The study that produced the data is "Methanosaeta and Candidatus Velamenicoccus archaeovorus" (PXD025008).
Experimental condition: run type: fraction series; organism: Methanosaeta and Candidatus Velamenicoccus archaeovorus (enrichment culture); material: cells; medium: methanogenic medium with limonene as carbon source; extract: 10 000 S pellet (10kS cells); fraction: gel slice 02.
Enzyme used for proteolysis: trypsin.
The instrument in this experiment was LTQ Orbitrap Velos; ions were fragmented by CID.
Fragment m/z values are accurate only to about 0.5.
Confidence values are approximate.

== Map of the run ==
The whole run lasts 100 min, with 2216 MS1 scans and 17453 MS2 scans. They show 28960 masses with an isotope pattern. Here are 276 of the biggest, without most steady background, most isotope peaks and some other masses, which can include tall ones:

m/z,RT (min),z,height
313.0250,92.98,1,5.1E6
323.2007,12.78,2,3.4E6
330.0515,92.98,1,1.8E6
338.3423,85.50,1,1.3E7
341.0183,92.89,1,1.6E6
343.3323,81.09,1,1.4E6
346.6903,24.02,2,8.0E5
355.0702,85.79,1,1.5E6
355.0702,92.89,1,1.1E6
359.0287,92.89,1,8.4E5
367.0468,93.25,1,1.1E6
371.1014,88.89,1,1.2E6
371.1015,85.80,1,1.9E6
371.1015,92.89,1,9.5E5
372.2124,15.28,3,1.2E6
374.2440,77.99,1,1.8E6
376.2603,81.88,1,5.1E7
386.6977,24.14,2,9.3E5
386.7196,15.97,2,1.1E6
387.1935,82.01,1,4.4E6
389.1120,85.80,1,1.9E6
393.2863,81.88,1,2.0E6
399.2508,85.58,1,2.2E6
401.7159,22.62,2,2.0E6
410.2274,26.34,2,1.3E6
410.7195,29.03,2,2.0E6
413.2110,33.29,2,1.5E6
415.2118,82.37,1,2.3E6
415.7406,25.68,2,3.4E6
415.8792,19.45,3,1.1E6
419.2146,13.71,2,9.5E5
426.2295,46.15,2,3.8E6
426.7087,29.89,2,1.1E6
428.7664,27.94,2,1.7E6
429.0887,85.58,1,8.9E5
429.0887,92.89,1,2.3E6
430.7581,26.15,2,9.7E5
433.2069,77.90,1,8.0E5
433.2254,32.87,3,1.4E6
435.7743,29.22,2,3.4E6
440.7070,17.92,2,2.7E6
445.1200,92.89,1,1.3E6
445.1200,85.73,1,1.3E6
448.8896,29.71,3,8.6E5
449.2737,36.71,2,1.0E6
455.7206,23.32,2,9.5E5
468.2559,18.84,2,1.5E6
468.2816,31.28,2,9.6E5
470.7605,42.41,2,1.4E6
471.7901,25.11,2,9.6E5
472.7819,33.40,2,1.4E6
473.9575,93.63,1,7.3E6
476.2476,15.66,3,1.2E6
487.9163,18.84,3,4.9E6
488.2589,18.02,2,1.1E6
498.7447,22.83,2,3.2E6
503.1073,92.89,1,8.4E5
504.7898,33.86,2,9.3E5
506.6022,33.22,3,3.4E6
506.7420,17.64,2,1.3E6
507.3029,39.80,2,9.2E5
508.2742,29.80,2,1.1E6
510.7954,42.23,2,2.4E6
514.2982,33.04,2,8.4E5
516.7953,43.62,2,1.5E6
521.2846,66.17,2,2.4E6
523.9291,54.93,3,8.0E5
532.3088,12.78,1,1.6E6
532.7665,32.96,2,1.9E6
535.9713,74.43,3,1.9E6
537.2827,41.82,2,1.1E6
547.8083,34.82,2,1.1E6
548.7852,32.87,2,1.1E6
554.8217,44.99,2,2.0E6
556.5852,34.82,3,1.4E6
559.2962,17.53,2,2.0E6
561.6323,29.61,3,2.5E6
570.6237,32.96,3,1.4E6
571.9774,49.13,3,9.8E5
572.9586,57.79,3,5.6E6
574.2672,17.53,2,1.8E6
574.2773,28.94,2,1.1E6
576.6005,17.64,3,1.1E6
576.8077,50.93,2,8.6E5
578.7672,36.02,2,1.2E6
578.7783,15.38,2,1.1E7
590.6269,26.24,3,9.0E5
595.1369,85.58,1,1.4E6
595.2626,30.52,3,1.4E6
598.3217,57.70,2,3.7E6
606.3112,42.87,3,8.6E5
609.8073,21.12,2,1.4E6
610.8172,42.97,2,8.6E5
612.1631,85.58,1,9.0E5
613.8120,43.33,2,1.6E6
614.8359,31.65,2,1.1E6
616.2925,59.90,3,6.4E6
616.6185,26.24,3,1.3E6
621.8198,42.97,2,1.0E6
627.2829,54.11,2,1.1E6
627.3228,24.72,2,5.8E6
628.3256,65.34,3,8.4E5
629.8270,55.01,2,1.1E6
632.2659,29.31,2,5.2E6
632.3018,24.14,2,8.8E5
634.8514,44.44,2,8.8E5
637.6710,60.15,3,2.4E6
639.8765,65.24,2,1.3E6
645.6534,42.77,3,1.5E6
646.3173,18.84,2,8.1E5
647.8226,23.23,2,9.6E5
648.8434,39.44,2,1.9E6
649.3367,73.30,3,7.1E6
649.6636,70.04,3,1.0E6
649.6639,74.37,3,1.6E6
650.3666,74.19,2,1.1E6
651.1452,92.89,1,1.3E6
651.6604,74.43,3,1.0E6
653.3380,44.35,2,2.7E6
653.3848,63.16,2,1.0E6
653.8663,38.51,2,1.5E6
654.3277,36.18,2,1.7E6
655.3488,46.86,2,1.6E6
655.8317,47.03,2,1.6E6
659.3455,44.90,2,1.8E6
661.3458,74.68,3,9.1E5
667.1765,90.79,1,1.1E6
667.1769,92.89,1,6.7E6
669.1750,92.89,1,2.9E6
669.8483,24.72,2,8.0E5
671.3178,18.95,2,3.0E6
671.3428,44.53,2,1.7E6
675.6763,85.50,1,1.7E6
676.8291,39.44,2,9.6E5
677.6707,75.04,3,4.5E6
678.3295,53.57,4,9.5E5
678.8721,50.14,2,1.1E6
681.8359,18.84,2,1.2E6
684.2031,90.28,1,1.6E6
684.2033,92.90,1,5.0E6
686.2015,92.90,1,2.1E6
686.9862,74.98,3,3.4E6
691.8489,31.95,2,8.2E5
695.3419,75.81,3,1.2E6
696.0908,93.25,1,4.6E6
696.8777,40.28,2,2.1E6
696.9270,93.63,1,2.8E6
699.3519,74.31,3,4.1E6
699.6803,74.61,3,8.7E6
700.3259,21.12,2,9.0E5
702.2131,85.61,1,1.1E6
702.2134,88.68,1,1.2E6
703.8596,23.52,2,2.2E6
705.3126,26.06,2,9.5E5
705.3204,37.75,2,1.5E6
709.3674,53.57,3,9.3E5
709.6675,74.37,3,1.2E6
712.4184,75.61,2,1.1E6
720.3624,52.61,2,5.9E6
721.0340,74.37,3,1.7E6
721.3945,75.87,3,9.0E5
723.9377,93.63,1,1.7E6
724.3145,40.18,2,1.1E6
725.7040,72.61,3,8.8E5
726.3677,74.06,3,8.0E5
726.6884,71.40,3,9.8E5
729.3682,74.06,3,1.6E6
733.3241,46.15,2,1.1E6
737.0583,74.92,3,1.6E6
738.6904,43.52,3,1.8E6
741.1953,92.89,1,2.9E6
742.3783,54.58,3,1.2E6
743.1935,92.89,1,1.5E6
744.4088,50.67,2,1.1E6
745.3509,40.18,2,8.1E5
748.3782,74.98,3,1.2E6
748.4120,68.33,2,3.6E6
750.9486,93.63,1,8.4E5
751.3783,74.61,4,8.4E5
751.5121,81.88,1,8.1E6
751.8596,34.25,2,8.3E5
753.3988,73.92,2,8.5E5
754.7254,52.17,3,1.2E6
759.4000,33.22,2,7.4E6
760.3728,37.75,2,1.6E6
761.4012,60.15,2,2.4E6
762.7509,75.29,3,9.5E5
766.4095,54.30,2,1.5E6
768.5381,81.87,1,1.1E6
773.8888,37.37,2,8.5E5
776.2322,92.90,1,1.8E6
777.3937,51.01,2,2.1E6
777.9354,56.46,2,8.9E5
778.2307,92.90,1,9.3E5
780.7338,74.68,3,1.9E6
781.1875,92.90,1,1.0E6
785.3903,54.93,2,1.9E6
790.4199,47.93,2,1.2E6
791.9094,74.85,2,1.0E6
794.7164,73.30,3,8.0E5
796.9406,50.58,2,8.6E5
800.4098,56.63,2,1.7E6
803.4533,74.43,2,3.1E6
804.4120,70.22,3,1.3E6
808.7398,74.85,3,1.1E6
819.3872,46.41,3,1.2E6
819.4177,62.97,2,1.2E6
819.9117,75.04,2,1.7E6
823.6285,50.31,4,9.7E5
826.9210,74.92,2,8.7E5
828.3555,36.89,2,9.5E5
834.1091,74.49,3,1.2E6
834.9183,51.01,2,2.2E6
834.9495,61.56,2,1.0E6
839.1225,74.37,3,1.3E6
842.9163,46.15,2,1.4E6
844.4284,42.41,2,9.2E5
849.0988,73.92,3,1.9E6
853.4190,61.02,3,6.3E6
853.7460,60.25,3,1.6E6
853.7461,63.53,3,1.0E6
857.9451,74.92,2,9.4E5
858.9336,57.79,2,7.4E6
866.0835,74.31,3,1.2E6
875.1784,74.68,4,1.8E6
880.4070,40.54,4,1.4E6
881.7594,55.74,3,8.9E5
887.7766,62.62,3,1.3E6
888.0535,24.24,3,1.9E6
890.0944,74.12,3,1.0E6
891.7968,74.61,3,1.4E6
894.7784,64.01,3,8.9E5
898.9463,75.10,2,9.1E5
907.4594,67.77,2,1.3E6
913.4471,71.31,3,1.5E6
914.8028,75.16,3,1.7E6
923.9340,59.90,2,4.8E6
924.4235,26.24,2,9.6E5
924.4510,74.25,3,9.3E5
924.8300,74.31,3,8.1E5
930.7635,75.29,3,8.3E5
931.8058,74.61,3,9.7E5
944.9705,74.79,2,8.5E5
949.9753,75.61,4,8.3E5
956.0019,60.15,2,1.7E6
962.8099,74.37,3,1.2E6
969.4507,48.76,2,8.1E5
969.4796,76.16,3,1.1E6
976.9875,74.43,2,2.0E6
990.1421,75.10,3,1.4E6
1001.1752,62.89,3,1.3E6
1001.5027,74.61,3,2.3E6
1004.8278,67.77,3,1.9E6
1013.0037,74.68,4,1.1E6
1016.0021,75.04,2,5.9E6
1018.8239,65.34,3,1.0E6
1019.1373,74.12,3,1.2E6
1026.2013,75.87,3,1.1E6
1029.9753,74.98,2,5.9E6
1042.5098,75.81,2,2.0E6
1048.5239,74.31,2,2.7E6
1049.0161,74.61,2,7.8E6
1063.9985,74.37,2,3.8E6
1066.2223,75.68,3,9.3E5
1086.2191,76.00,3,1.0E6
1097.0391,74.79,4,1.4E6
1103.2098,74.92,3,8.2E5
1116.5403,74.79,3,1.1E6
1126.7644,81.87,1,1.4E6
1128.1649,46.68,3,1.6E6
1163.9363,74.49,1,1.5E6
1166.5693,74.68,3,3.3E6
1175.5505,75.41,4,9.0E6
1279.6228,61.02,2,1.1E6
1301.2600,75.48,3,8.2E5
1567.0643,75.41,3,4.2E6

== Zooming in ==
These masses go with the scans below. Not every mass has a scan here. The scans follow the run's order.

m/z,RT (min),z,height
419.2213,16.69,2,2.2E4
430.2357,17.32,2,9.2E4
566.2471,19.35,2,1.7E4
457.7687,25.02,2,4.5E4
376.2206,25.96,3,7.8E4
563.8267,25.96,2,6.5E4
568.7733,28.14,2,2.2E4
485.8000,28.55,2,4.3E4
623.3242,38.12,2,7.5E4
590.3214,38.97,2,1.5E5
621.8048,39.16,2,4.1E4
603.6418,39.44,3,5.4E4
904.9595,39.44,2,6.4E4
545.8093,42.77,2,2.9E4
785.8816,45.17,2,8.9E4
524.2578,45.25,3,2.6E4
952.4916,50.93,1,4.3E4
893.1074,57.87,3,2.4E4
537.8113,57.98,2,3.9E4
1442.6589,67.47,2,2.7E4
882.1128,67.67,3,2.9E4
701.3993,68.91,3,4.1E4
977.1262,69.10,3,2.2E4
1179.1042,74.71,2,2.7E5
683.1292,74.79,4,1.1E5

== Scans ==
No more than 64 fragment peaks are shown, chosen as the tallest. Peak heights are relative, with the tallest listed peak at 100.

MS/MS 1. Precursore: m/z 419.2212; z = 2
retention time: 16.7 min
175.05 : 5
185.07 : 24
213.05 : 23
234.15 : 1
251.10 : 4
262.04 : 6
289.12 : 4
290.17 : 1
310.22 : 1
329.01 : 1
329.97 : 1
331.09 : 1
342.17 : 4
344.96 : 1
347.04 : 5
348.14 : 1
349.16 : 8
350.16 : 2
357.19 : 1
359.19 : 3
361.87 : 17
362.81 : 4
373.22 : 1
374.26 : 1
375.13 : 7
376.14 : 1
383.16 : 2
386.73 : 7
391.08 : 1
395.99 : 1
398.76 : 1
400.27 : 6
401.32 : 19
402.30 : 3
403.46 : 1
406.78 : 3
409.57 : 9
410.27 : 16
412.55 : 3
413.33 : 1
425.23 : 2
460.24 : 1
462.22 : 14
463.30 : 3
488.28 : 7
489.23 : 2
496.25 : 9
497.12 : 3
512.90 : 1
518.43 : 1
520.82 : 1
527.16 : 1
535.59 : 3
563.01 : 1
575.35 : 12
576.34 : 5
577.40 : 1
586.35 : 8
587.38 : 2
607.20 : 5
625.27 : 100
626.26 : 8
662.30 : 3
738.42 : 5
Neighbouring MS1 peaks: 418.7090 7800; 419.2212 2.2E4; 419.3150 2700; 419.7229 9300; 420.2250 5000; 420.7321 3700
Putative peptide: VIEAYDK (95%)
Interpreted peaks: 185.07 = a2 | 213.05 = b2 | 262.04 = y2 | 342.17 = b3 | 410.27 = prec-H2O^2+ | 496.25 = y4 | 497.12 = y4 13C | 576.34 = b5 | 577.40 = b5 13C | 607.20 = y5-H2O | 625.27 = y5 | 626.26 = y5 13C | 738.42 = y6

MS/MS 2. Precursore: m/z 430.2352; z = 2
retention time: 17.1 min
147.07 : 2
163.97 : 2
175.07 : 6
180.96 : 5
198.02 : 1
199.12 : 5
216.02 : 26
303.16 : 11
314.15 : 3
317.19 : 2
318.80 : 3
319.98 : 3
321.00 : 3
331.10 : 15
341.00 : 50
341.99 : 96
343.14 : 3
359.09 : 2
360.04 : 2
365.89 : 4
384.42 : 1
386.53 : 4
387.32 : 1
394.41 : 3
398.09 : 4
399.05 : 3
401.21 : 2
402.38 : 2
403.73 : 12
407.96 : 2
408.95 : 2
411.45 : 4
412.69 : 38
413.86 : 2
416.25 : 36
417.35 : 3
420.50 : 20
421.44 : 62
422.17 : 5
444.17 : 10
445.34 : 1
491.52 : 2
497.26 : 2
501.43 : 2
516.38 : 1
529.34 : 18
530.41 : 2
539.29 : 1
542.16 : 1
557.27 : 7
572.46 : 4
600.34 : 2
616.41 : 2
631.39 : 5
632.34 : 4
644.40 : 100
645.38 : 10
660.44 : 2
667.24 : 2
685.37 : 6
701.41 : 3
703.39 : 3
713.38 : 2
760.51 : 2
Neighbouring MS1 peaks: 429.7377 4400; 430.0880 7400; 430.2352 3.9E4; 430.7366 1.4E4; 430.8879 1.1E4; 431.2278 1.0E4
Putative peptide: SQDIIQR (95%)
Interpreted peaks: 175.07 = y1 | 199.12 = b2-NH3 | 216.02 = b2 | 303.16 = y2 or a3 | 314.15 = b3-NH3 | 331.10 = b3 | 416.25 = y3 | 417.35 = y3 13C | 421.44 = prec-H2O^2+ | 444.17 = b4 | 445.34 = b4 13C | 529.34 = y4 | 530.41 = y4 13C | 557.27 = b5 | 644.40 = y5 | 645.38 = y5 13C | 685.37 = b6

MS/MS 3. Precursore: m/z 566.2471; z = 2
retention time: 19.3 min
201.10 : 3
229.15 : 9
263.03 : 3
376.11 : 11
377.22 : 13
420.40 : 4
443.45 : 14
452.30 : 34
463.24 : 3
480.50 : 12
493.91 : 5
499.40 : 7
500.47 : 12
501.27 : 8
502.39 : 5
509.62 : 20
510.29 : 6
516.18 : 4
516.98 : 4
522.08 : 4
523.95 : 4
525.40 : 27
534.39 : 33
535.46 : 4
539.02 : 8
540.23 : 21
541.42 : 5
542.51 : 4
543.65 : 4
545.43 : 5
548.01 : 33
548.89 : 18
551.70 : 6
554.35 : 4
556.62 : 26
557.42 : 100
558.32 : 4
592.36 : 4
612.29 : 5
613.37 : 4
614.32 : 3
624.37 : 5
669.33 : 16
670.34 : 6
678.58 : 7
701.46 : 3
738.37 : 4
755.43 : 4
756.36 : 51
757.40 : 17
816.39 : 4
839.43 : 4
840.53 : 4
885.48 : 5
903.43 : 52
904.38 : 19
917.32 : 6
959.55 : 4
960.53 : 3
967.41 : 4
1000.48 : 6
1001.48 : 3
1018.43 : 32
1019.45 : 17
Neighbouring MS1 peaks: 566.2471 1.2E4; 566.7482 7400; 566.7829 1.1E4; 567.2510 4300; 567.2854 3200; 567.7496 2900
Putative peptide: IDM(ox)SEYTEK (99%)
Interpreted peaks: 201.10 = a2 | 229.15 = b2 | 376.11 = b3 | 377.22 = y3 | 443.45 = y7-H2O^2+ | 452.30 = y7^2+ | 463.24 = b4 | 509.62 = y8^2+ | 540.23 = y4 | 541.42 = y4 13C | 557.42 = prec-H2O^2+ | 592.36 = b5 | 669.33 = y5 | 670.34 = y5 13C | 738.37 = y6-H2O | 755.43 = b6 | 756.36 = y6 | 757.40 = y6 13C | 885.48 = y7-H2O | 903.43 = y7 | 904.38 = y7 13C | 967.41 = b8-H2O | 1000.48 = y8-H2O | 1018.43 = y8 | 1019.45 = y8 13C

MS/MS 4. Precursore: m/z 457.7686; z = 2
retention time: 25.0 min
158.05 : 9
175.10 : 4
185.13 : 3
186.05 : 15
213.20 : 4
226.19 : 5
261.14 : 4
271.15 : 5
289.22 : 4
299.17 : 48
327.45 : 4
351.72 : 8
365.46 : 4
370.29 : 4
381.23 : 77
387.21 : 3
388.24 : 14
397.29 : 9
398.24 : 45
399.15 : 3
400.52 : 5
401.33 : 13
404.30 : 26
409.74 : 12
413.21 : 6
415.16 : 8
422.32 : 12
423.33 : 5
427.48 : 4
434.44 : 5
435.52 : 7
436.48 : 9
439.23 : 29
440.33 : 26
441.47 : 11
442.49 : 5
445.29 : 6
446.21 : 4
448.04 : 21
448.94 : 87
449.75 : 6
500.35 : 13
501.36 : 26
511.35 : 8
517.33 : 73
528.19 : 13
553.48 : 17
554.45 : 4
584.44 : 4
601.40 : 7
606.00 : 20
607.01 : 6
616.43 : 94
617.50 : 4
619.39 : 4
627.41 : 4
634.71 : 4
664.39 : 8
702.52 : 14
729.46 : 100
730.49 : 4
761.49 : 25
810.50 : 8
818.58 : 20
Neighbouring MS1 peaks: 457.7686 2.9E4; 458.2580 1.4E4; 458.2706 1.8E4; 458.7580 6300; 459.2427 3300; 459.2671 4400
Putative peptide: NALVIGAEK (99%)
Interpreted peaks: 158.05 = a2 | 186.05 = b2 | 271.15 = a3 | 299.17 = b3 | 370.29 = a4 | 381.23 = b4-NH3 | 387.21 = y4-NH3 | 398.24 = b4 | 399.15 = b4 13C | 404.30 = y4 | 448.94 = prec-H2O^2+ | 500.35 = y5-NH3 | 511.35 = b5 | 517.33 = y5 | 616.43 = y6 | 617.50 = y6 13C | 729.46 = y7 | 730.49 = y7 13C

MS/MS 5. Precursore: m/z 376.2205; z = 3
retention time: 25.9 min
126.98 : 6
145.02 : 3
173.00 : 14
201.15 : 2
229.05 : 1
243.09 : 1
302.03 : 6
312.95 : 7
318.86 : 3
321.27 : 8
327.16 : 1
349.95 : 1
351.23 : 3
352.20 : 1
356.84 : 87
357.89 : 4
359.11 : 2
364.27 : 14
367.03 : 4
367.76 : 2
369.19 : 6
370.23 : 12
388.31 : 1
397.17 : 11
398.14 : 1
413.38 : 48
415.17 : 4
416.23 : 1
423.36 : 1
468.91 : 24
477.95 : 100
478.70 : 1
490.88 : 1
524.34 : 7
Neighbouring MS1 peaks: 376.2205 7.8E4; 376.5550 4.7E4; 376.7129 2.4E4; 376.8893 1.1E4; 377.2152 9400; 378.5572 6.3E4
Putative peptide: GDELAPGVLKK (99%)
Interpreted peaks: 145.02 = a2 | 173.00 = b2 | 302.03 = b3 | 321.27 = y6^2+ | 356.84 = y7^2+ | 397.17 = b4-H2O | 398.14 = b4-H2O 13C | 413.38 = y8^2+ | 415.17 = b4 | 416.23 = b4 13C | 468.91 = y9-H2O^2+ | 477.95 = y9^2+

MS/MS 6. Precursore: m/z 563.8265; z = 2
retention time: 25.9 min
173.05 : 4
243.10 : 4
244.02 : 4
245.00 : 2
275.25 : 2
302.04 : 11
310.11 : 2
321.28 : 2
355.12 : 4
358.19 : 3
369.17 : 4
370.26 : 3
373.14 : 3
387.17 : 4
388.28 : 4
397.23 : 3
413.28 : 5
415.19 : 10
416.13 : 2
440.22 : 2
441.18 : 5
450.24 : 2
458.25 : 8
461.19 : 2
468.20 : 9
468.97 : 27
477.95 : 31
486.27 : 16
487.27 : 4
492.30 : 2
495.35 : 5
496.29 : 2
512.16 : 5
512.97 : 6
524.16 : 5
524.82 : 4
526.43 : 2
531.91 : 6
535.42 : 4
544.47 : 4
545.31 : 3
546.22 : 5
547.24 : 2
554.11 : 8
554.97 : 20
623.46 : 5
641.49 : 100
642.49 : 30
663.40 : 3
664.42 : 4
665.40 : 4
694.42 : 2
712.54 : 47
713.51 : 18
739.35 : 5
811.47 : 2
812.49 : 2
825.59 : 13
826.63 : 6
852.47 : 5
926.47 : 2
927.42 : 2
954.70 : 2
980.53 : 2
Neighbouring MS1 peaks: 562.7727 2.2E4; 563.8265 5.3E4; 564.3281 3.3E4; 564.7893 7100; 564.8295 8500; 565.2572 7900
The same neutral mass as scan 5, in a different charge state and at about the same time. Shared peaks include that scan's b2, b3, b4, y8^2+ and y9^2+.
Putative peptide: GDELAPGVLKK (99%)
Interpreted peaks: 173.05 = b2 | 275.25 = y2 | 302.04 = b3 | 387.17 = a4 | 388.28 = y3 | 397.23 = b4-H2O | 413.28 = y8^2+ | 415.19 = b4 | 416.13 = b4 13C | 458.25 = a5 | 468.20 = b5-H2O | 468.97 = y9-H2O^2+ | 477.95 = y9^2+ | 486.27 = b5 | 535.42 = y10^2+ | 544.47 = y5 | 554.97 = prec-H2O^2+ | 623.46 = y6-H2O | 641.49 = y6 | 642.49 = y6 13C | 712.54 = y7 | 713.51 = y7 13C | 739.35 = b8 | 825.59 = y8 | 826.63 = y8 13C | 852.47 = b9 | 954.70 = y9 | 980.53 = b10

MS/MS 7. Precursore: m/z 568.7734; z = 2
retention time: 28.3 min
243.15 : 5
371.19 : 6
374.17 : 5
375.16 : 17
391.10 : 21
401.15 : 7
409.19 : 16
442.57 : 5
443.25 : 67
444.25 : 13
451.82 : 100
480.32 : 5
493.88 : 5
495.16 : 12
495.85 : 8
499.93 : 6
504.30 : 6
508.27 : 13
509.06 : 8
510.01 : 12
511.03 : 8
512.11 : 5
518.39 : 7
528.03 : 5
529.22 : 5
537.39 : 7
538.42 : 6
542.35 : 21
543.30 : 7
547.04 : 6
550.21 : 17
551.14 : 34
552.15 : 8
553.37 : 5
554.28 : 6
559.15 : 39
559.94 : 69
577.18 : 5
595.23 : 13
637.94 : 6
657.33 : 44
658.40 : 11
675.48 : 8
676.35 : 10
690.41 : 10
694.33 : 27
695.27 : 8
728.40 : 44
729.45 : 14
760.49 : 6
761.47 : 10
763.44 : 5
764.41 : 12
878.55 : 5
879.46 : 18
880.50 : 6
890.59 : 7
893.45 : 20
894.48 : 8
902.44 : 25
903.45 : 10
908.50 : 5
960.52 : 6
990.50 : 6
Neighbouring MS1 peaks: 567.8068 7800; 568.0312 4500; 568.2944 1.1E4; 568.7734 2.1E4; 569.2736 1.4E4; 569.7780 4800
Putative peptide: FSC(pam)ADVPQAK (99%)
Interpreted peaks: 391.10 = b3-H2O | 409.19 = b3 | 443.25 = y4 | 444.25 = y4 13C | 451.82 = y8^2+ | 480.32 = b4 | 495.16 = y9^2+ | 542.35 = y5 | 543.30 = y5 13C | 559.94 = prec-H2O^2+ | 577.18 = b5-H2O | 595.23 = b5 | 657.33 = y6 | 658.40 = y6 13C | 676.35 = b6-H2O | 694.33 = b6 | 695.27 = b6 13C | 728.40 = y7 | 729.45 = y7 13C | 902.44 = y8 | 903.45 = y8 13C | 990.50 = b9

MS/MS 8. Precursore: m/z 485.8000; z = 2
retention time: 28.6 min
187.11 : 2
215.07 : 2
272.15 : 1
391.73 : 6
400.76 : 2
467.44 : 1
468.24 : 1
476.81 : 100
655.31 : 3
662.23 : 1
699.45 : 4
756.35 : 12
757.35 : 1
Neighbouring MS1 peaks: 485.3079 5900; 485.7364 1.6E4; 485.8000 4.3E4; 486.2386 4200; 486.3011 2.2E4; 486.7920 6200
Putative peptide: LGTPTVVVGK (60%)
Interpreted peaks: 187.11 = y2-NH3 | 272.15 = b3 | 391.73 = y8-H2O^2+ | 400.76 = y8^2+ | 476.81 = prec-H2O^2+ | 699.45 = y7

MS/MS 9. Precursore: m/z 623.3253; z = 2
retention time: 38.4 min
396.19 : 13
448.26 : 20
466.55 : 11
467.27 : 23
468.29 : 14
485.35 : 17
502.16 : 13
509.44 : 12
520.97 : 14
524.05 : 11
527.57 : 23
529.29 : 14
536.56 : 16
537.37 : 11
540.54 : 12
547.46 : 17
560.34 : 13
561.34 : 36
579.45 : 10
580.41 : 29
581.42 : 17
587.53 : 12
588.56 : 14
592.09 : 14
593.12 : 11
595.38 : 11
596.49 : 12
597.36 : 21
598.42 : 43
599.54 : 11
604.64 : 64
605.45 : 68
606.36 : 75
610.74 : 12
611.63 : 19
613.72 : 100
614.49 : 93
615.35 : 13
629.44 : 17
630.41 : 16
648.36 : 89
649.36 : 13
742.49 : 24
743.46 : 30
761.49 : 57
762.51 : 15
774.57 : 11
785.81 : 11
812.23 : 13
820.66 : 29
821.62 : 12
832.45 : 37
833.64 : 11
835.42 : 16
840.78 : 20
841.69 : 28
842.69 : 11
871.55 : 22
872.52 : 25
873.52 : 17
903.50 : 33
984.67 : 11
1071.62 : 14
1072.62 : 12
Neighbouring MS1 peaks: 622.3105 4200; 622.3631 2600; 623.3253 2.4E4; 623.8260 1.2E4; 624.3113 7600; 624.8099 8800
Putative peptide: ENVAALSIDTGR (99%)
Interpreted peaks: 396.19 = b4-H2O | 448.26 = y4 | 467.27 = b5-H2O | 485.35 = b5 | 561.34 = y5 | 580.41 = b6-H2O | 598.42 = b6 | 599.54 = b6 13C | 648.36 = y6 | 649.36 = y6 13C | 761.49 = y7 | 762.51 = y7 13C | 832.45 = y8 | 833.64 = y8 13C | 903.50 = y9 | 1071.62 = b11

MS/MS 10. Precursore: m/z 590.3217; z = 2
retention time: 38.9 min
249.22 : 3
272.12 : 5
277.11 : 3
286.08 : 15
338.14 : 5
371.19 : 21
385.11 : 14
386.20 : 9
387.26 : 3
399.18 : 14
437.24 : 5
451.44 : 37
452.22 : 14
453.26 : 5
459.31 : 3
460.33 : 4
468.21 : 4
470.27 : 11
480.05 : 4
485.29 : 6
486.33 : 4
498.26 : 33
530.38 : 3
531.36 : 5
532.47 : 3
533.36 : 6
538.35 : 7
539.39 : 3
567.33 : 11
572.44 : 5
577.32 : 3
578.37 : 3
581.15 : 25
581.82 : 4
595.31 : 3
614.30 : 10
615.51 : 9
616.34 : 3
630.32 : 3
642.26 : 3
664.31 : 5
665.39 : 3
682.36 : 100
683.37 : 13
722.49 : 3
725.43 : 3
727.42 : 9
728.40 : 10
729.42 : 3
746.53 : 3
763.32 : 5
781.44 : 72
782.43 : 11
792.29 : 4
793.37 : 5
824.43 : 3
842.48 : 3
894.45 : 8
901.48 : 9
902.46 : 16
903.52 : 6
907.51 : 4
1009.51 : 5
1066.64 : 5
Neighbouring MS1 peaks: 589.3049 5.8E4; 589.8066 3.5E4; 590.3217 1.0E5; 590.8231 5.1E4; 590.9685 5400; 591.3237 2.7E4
Putative peptide: IGDIVSGTVYR (99%)
Interpreted peaks: 286.08 = b3 | 338.14 = y2 | 371.19 = a4 | 399.18 = b4 | 437.24 = y3 | 470.27 = a5 | 498.26 = b5 | 538.35 = y4 | 539.39 = y4 13C | 567.33 = b6-H2O | 577.32 = y5-H2O | 581.15 = prec-H2O^2+ | 595.31 = y5 | 614.30 = a7 | 642.26 = b7 | 664.31 = y6-H2O | 682.36 = y6 | 683.37 = y6 13C | 725.43 = b8-H2O | 763.32 = y7-H2O | 781.44 = y7 | 782.43 = y7 13C | 824.43 = b9-H2O | 842.48 = b9 | 894.45 = y8 | 1009.51 = y9 | 1066.64 = y10

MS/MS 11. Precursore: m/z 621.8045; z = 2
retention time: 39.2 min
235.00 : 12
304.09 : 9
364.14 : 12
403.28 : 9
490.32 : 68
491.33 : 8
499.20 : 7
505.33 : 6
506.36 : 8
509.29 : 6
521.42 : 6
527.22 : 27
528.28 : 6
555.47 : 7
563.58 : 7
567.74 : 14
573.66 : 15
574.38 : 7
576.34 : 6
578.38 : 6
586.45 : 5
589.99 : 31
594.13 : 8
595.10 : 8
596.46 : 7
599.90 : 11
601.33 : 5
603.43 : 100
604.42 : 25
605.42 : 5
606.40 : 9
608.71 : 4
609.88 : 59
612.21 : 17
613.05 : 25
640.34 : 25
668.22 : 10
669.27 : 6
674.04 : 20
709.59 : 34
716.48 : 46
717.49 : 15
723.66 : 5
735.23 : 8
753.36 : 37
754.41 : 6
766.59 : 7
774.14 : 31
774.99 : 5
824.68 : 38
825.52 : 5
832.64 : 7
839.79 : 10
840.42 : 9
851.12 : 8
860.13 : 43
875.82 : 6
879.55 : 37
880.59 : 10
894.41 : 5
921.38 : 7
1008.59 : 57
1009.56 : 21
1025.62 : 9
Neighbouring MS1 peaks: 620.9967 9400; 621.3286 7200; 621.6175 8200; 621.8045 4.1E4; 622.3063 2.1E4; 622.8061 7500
Putative peptide: SM(ox)EYIISVER (99%)
Interpreted peaks: 235.00 = b2 | 304.09 = y2 | 364.14 = b3 | 403.28 = y3 | 490.32 = y4 | 491.33 = y4 13C | 499.20 = a4 | 509.29 = b4-H2O | 527.22 = b4 | 528.28 = b4 13C | 578.38 = y9^2+ | 586.45 = y5-NH3 | 603.43 = y5 | 604.42 = y5 13C | 613.05 = prec-H2O^2+ | 640.34 = b5 | 716.48 = y6 | 717.49 = y6 13C | 753.36 = b6 | 754.41 = b6 13C | 840.42 = b7 | 879.55 = y7 | 880.59 = y7 13C | 1008.59 = y8 | 1009.56 = y8 13C

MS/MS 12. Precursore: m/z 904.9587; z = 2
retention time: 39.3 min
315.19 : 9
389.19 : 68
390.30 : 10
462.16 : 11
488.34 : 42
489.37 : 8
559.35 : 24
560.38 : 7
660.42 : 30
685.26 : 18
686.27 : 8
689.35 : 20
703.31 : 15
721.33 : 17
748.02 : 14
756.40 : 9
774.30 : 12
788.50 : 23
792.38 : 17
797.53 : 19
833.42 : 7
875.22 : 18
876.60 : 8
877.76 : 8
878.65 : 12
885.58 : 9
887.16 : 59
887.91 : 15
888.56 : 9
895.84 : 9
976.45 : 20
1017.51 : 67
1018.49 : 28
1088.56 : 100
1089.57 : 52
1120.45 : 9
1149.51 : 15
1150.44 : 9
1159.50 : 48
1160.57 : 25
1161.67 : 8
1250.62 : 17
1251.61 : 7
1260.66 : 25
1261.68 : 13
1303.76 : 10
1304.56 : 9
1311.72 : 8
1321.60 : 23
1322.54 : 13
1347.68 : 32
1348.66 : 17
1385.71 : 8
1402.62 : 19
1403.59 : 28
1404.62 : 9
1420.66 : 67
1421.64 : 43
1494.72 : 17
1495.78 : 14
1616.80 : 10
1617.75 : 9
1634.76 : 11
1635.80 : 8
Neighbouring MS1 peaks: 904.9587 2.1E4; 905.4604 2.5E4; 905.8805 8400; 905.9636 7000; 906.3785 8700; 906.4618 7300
Putative peptide: SQVFSTAADNQTAVTIR (99%)
Interpreted peaks: 315.19 = b3 | 389.19 = y3 | 390.30 = y3 13C | 462.16 = b4 | 488.34 = y4 | 489.37 = y4 13C | 559.35 = y5 | 560.38 = y5 13C | 660.42 = y6 | 703.31 = b7-H2O | 721.33 = b7 | 748.02 = y14^2+ | 774.30 = b8-H2O | 788.50 = y7 | 792.38 = b8 | 797.53 = y15^2+ | 895.84 = prec-H2O^2+ | 1017.51 = y9 | 1018.49 = y9 13C | 1088.56 = y10 | 1089.57 = y10 13C | 1149.51 = b11 | 1150.44 = b11 13C | 1159.50 = y11 | 1160.57 = y11 13C | 1250.62 = b12 | 1251.61 = b12 13C | 1260.66 = y12 | 1261.68 = y12 13C | 1321.60 = b13 | 1322.54 = b13 13C | 1347.68 = y13 | 1348.66 = y13 13C | 1402.62 = b14-H2O | 1403.59 = b14-NH3 | 1404.62 = b14-NH3 13C | 1420.66 = b14 | 1421.64 = b14 13C | 1494.72 = y14 | 1495.78 = y14 13C | 1616.80 = b16-H2O | 1634.76 = b16 | 1635.80 = b16 13C

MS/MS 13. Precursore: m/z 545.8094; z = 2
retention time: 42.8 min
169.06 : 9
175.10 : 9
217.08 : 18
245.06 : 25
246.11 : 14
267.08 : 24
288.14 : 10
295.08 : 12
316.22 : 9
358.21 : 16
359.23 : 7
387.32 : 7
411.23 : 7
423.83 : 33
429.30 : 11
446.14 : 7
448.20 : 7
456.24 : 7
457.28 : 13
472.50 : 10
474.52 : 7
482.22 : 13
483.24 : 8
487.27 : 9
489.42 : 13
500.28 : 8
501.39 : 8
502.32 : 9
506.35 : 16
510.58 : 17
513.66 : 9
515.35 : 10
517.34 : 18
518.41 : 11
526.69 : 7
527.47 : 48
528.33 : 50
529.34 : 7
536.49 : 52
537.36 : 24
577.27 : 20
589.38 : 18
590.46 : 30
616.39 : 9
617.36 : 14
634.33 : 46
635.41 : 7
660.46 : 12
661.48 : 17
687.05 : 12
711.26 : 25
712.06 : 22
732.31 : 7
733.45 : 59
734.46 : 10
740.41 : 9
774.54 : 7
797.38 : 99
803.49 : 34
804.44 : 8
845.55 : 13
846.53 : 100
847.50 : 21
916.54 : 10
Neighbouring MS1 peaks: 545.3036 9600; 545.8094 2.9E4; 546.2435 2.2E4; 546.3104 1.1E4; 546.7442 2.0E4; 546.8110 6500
Putative peptide: IMIVQM(ox)LAR (99%)
Interpreted peaks: 175.10 = y1 | 217.08 = a2 | 245.06 = b2 | 246.11 = y2 | 358.21 = b3 | 359.23 = y3 | 423.83 = y7^2+ | 429.30 = a4 | 457.28 = b4 | 489.42 = y8^2+ | 506.35 = y4 | 536.49 = prec-H2O^2+ | 634.33 = y5 | 635.41 = y5 13C | 732.31 = b6 | 733.45 = y6 | 734.46 = y6 13C | 845.55 = b7 | 846.53 = y7 | 847.50 = y7 13C | 916.54 = b8

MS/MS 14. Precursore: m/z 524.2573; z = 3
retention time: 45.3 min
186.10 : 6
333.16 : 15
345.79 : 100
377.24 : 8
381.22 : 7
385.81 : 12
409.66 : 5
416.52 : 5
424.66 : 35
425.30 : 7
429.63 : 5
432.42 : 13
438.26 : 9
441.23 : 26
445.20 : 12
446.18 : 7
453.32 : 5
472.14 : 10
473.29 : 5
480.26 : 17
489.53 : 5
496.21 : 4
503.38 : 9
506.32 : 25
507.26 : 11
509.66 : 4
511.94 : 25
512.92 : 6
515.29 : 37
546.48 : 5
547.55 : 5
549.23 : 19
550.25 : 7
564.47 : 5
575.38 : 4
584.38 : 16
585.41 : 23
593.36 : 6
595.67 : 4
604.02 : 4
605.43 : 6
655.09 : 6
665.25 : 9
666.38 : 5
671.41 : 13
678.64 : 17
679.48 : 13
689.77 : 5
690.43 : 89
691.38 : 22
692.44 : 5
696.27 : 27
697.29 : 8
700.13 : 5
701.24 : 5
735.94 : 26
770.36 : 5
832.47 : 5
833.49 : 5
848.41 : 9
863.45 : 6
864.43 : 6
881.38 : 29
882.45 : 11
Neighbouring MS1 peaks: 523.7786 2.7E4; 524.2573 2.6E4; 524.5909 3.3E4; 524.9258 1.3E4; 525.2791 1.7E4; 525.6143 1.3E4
Putative peptide: FDQSAFGQPIVSM(ox)K (99%)
Interpreted peaks: 345.79 = y6^2+ | 377.24 = b7^2+ | 381.22 = y3 | 409.66 = y7^2+ | 432.42 = b8-H2O^2+ | 438.26 = y8^2+ | 441.23 = b8^2+ | 480.26 = y4 | 511.94 = y9^2+ | 549.23 = b5 | 550.25 = b5 13C | 575.38 = y5-H2O | 593.36 = y5 | 690.43 = y6 | 691.38 = y6 13C | 696.27 = b6 | 697.29 = b6 13C | 881.38 = b8 | 882.45 = b8 13C

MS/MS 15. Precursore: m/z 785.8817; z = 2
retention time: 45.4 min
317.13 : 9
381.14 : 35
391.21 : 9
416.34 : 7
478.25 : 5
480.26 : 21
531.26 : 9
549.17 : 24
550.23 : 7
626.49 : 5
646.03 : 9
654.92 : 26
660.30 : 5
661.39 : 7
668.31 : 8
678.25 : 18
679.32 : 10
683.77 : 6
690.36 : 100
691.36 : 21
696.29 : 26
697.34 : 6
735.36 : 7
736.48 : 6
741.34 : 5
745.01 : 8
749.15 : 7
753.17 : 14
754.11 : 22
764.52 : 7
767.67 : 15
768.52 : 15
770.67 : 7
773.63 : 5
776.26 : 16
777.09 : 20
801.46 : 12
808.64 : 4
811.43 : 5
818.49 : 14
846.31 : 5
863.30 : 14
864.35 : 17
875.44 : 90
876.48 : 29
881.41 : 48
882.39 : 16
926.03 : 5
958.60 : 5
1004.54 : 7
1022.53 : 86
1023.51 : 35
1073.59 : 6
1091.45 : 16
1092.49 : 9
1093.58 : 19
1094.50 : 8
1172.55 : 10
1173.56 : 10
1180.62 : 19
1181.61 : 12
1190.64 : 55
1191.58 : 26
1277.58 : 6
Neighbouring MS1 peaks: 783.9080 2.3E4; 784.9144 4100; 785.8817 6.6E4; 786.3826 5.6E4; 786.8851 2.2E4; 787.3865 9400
The same neutral mass as scan 14, in a different charge state and at about the same time. The peaks in common include scan 14's b5, b6, b8, y3, y4 and y6.
Putative peptide: FDQSAFGQPIVSM(ox)K (99%)
Interpreted peaks: 381.14 = y3 | 391.21 = b3 | 478.25 = b4 | 480.26 = y4 | 531.26 = b5-H2O | 549.17 = b5 | 550.23 = b5 13C | 654.92 = y12^2+ | 668.31 = a6 | 678.25 = b6-H2O | 690.36 = y6 | 691.36 = y6 13C | 696.29 = b6 | 697.34 = b6 13C | 735.36 = b7-H2O | 753.17 = b7 | 777.09 = prec-H2O^2+ | 801.46 = y7-NH3 | 818.49 = y7 | 863.30 = b8-H2O | 864.35 = b8-NH3 | 875.44 = y8 | 876.48 = y8 13C | 881.41 = b8 | 882.39 = b8 13C | 1004.54 = y9-H2O | 1022.53 = y9 | 1023.51 = y9 13C | 1073.59 = b10-H2O | 1091.45 = b10 | 1092.49 = b10 13C | 1093.58 = y10 | 1094.50 = y10 13C | 1172.55 = b11-H2O | 1173.56 = b11-NH3 | 1180.62 = y11 | 1181.61 = y11 13C | 1190.64 = b11 | 1191.58 = b11 13C | 1277.58 = b12

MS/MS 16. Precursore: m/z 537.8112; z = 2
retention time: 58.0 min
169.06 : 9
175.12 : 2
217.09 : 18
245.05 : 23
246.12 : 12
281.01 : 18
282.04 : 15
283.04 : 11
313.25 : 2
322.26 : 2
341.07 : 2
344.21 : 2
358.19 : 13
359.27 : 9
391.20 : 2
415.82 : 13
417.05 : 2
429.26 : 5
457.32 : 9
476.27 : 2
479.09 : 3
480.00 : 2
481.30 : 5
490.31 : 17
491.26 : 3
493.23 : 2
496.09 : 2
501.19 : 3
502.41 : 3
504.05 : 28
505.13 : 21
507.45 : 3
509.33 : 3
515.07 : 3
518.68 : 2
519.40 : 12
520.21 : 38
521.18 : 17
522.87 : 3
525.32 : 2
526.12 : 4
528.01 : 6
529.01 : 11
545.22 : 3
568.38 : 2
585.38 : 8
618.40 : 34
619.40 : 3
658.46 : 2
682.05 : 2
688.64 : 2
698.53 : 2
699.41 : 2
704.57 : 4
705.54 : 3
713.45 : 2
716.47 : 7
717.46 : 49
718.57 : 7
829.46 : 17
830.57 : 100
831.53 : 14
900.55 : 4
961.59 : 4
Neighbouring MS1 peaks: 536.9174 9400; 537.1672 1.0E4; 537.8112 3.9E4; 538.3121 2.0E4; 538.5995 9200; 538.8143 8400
Compared with scan 13, the neutral mass is about 16.00 Da lighter. Shared peaks include scan 13's b2, b3, b4, y1 and y3. Moved by the same mass: that scan's b6 to 716.47, b7 to 829.46, b8 to 900.55, y4 to 490.31, y5 to 618.40.
Putative peptide: IMIVQMLAR (99%)
Interpreted peaks: 175.12 = y1 | 217.09 = a2 | 245.05 = b2 | 358.19 = b3 | 359.27 = y3 | 415.82 = y7^2+ | 457.32 = b4 | 481.30 = y8^2+ | 490.31 = y4 | 491.26 = y4 13C | 529.01 = prec-H2O^2+ | 568.38 = b5-NH3 | 585.38 = b5 | 618.40 = y5 | 619.40 = y5 13C | 698.53 = b6-H2O | 716.47 = b6 | 717.46 = y6 | 718.57 = y6 13C | 829.46 = b7 | 830.57 = y7 | 831.53 = y7 13C | 900.55 = b8 | 961.59 = y8

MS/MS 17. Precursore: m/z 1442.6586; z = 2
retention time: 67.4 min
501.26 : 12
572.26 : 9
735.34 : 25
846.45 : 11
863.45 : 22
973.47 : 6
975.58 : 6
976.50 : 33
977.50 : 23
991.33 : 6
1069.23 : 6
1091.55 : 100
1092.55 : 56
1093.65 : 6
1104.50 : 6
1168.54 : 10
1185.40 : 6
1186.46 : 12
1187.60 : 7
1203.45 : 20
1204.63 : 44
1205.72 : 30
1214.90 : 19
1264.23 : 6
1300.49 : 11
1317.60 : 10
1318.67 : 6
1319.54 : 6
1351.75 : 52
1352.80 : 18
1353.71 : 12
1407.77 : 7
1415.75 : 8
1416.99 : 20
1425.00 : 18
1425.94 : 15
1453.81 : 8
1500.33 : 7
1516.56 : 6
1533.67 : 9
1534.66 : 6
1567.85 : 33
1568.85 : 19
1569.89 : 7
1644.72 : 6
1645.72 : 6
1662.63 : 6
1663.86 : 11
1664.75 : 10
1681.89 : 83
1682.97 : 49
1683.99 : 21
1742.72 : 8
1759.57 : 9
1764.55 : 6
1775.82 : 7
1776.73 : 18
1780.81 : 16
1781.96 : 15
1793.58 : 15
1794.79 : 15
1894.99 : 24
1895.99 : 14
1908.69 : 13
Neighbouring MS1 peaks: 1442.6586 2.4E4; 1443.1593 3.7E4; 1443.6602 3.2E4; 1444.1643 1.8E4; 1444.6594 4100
Putative peptide: unidentified

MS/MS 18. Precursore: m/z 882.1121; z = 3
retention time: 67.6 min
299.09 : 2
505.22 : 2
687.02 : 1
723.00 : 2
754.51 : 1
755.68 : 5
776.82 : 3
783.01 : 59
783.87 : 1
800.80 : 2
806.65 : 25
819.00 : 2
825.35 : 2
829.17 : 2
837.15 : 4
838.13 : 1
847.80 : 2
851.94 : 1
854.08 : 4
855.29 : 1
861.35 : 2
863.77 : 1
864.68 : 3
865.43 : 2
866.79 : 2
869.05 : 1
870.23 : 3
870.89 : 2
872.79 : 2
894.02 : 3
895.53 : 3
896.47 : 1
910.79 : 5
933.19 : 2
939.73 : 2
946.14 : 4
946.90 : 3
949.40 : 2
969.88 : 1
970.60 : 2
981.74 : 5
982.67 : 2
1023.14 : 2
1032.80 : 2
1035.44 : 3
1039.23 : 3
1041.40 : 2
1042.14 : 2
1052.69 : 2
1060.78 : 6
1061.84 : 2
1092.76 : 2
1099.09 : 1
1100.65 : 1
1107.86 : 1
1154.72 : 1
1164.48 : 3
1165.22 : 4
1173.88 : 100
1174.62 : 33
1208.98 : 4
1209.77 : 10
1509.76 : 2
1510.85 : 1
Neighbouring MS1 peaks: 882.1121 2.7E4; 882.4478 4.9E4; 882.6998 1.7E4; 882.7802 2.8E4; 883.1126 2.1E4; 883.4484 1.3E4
Putative peptide: NLAPEGTAAFYPGFDVVPHQWVTK (90%)
Interpreted peaks: 299.09 = b3 | 755.68 = y13^2+ | 783.01 = y21^3+ | 806.65 = y22^3+ | 837.15 = y14^2+ | 895.53 = y7 | 896.47 = y7 13C | 910.79 = y15^2+ | 946.14 = y16^2+ | 981.74 = y17^2+ | 1023.14 = y18-H2O^2+ | 1060.78 = y19^2+ | 1173.88 = y21^2+

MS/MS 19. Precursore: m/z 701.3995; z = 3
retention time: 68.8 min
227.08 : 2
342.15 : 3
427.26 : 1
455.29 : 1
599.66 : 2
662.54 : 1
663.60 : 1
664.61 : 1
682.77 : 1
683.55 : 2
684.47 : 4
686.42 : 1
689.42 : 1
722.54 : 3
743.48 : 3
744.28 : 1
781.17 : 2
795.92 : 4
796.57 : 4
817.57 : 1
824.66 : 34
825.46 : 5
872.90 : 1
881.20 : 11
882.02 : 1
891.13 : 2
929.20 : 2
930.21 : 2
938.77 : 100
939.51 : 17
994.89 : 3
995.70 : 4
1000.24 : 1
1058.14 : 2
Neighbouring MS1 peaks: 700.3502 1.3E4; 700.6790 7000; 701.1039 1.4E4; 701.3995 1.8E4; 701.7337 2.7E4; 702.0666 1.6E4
Putative peptide: LIDLGFDIIATQGTANALKK (90%)
Interpreted peaks: 342.15 = b3 | 722.54 = y14^2+ | 795.92 = y15^2+ | 824.66 = y16^2+ | 881.20 = y17^2+ | 938.77 = y18^2+ | 994.89 = y19^2+

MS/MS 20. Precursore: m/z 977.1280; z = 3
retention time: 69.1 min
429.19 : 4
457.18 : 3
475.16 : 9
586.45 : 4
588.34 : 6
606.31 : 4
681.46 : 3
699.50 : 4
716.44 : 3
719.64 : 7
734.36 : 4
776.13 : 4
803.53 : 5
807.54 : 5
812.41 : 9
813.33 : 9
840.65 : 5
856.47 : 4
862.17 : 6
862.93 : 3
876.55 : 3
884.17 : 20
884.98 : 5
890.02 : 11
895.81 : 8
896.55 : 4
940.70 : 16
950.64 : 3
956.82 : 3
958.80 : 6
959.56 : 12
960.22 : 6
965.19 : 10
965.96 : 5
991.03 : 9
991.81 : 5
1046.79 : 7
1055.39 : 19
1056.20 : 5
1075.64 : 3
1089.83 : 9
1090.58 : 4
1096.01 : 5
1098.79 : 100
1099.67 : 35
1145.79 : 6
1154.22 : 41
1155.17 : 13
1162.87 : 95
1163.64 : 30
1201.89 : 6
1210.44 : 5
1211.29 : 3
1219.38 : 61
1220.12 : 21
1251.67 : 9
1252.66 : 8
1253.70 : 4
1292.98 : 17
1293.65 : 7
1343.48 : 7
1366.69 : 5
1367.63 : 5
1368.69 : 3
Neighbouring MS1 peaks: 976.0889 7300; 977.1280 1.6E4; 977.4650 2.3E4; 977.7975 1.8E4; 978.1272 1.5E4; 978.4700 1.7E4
Putative peptide: EDTFLQSQTLSELSNDAERENFIDK (99%)
Interpreted peaks: 475.16 = b4-H2O | 588.34 = b5-H2O | 606.31 = b5 | 734.36 = b6 | 840.65 = y14^2+ | 884.17 = y15^2+ | 895.81 = y23^3+ or b16-H2O^2+ | 940.70 = y16^2+ or b17^2+ | 991.03 = y17^2+ | 1055.39 = y18^2+ | 1089.83 = y19-H2O^2+ or y19-NH3^2+ | 1098.79 = y19^2+ | 1162.87 = y20^2+ | 1219.38 = y21^2+ | 1292.98 = y22^2+

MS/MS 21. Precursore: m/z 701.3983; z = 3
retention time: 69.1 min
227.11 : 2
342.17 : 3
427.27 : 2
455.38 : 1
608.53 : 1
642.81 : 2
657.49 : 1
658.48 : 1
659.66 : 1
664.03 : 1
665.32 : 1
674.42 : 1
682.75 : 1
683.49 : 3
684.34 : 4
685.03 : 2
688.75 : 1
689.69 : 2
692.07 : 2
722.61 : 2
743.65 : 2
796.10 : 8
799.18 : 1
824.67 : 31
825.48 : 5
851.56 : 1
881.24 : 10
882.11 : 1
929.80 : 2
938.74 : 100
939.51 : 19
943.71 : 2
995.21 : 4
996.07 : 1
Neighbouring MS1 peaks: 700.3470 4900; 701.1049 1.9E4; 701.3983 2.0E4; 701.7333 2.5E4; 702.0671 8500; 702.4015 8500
The same precursor as scan 19 and at about the same time. Recurring here: scan 19's b3, y15^2+, y16^2+, y17^2+, y18^2+ and y19^2+.
Putative peptide: LIDLGFDIIATQGTANALKK (90%)
Interpreted peaks: 342.17 = b3 | 796.10 = y15^2+ | 824.67 = y16^2+ | 881.24 = y17^2+ | 938.74 = y18^2+ | 995.21 = y19^2+

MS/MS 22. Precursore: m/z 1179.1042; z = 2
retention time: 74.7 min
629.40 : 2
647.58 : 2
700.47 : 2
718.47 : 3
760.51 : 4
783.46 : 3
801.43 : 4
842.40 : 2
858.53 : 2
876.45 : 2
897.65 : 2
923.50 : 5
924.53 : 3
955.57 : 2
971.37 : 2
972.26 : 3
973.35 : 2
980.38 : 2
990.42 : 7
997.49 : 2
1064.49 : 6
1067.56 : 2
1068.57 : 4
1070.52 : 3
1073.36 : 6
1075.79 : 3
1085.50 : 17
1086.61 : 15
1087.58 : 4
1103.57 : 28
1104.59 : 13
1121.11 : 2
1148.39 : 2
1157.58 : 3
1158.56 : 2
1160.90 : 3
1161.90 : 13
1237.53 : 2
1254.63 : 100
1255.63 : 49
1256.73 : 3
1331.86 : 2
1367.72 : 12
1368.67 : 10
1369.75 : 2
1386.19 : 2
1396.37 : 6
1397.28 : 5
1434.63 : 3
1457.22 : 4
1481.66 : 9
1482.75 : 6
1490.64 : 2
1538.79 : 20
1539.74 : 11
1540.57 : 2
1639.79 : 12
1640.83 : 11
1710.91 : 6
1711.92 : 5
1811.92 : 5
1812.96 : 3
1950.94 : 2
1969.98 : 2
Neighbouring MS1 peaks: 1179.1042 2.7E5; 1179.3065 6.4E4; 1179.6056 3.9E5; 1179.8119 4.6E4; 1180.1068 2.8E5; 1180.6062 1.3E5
Putative peptide: VIGEFTATGNLPSFYEELITR (99%)
Interpreted peaks: 629.40 = b6-H2O | 700.47 = b7-H2O | 718.47 = b7 | 760.51 = y6 | 801.43 = b8-H2O | 858.53 = b9-H2O | 876.45 = b9 | 923.50 = y7 | 924.53 = y7 13C | 990.42 = b10 | 1070.52 = y8 | 1085.50 = b11-H2O | 1086.61 = b11-H2O 13C | 1103.57 = b11 | 1104.59 = b11 13C | 1157.58 = y9 | 1158.56 = y9 13C | 1254.63 = y10 | 1255.63 = y10 13C | 1367.72 = y11 | 1368.67 = y11 13C | 1434.63 = b14 | 1481.66 = y12 | 1482.75 = y12 13C | 1538.79 = y13 | 1539.74 = y13 13C | 1639.79 = y14 | 1640.83 = y14 13C | 1710.91 = y15 | 1711.92 = y15 13C | 1811.92 = y16 | 1812.96 = y16 13C | 1950.94 = b18-H2O

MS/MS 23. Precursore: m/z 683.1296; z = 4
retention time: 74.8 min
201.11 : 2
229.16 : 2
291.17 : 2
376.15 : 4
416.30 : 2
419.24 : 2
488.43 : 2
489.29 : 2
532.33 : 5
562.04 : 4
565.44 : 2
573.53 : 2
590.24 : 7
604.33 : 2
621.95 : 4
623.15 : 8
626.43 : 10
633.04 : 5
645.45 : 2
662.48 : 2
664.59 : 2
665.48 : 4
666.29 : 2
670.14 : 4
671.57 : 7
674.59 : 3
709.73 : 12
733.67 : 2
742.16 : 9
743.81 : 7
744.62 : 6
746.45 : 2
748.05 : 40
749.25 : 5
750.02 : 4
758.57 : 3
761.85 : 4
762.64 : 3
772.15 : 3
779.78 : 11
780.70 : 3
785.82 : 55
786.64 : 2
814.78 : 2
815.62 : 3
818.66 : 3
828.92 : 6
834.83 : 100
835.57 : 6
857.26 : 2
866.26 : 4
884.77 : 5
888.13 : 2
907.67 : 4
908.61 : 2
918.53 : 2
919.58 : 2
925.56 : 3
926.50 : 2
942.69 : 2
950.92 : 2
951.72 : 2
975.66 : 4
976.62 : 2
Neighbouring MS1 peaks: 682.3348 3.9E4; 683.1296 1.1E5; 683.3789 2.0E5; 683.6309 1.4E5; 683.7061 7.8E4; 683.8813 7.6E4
Putative peptide: DLFLDTEKPLAELVRPVMFVPATK (99%)
Interpreted peaks: 376.15 = b3 | 623.15 = y11^2+ | 709.73 = y19^3+ | 742.16 = y20-H2O^3+ or y20-NH3^3+ | 748.05 = y20^3+ | 779.78 = y14^2+ or y21-H2O^3+ | 785.82 = y21^3+ | 834.83 = y22^3+ | 884.77 = y16^2+

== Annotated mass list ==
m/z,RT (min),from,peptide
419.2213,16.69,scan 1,VIEAYDK
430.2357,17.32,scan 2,SQDIIQR
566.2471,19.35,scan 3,IDM(ox)SEYTEK
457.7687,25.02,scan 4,NALVIGAEK
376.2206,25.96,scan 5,GDELAPGVLKK
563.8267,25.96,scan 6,GDELAPGVLKK
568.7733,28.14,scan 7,FSC(pam)ADVPQAK
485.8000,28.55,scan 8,LGTPTVVVGK (uncertain)
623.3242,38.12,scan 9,ENVAALSIDTGR
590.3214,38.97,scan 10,IGDIVSGTVYR
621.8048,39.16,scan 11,SM(ox)EYIISVER
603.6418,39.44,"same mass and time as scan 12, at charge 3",SQVFSTAADNQTAVTIR
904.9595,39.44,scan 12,SQVFSTAADNQTAVTIR
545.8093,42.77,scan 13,IMIVQM(ox)LAR
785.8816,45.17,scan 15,FDQSAFGQPIVSM(ox)K
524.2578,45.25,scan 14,FDQSAFGQPIVSM(ox)K
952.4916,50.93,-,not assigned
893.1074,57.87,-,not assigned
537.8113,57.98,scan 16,IMIVQMLAR
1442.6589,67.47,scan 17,not assigned
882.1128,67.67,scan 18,NLAPEGTAAFYPGFDVVPHQWVTK
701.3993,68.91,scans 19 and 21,LIDLGFDIIATQGTANALKK
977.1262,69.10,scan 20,EDTFLQSQTLSELSNDAERENFIDK
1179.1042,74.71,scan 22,VIGEFTATGNLPSFYEELITR
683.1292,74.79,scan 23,DLFLDTEKPLAELVRPVMFVPATK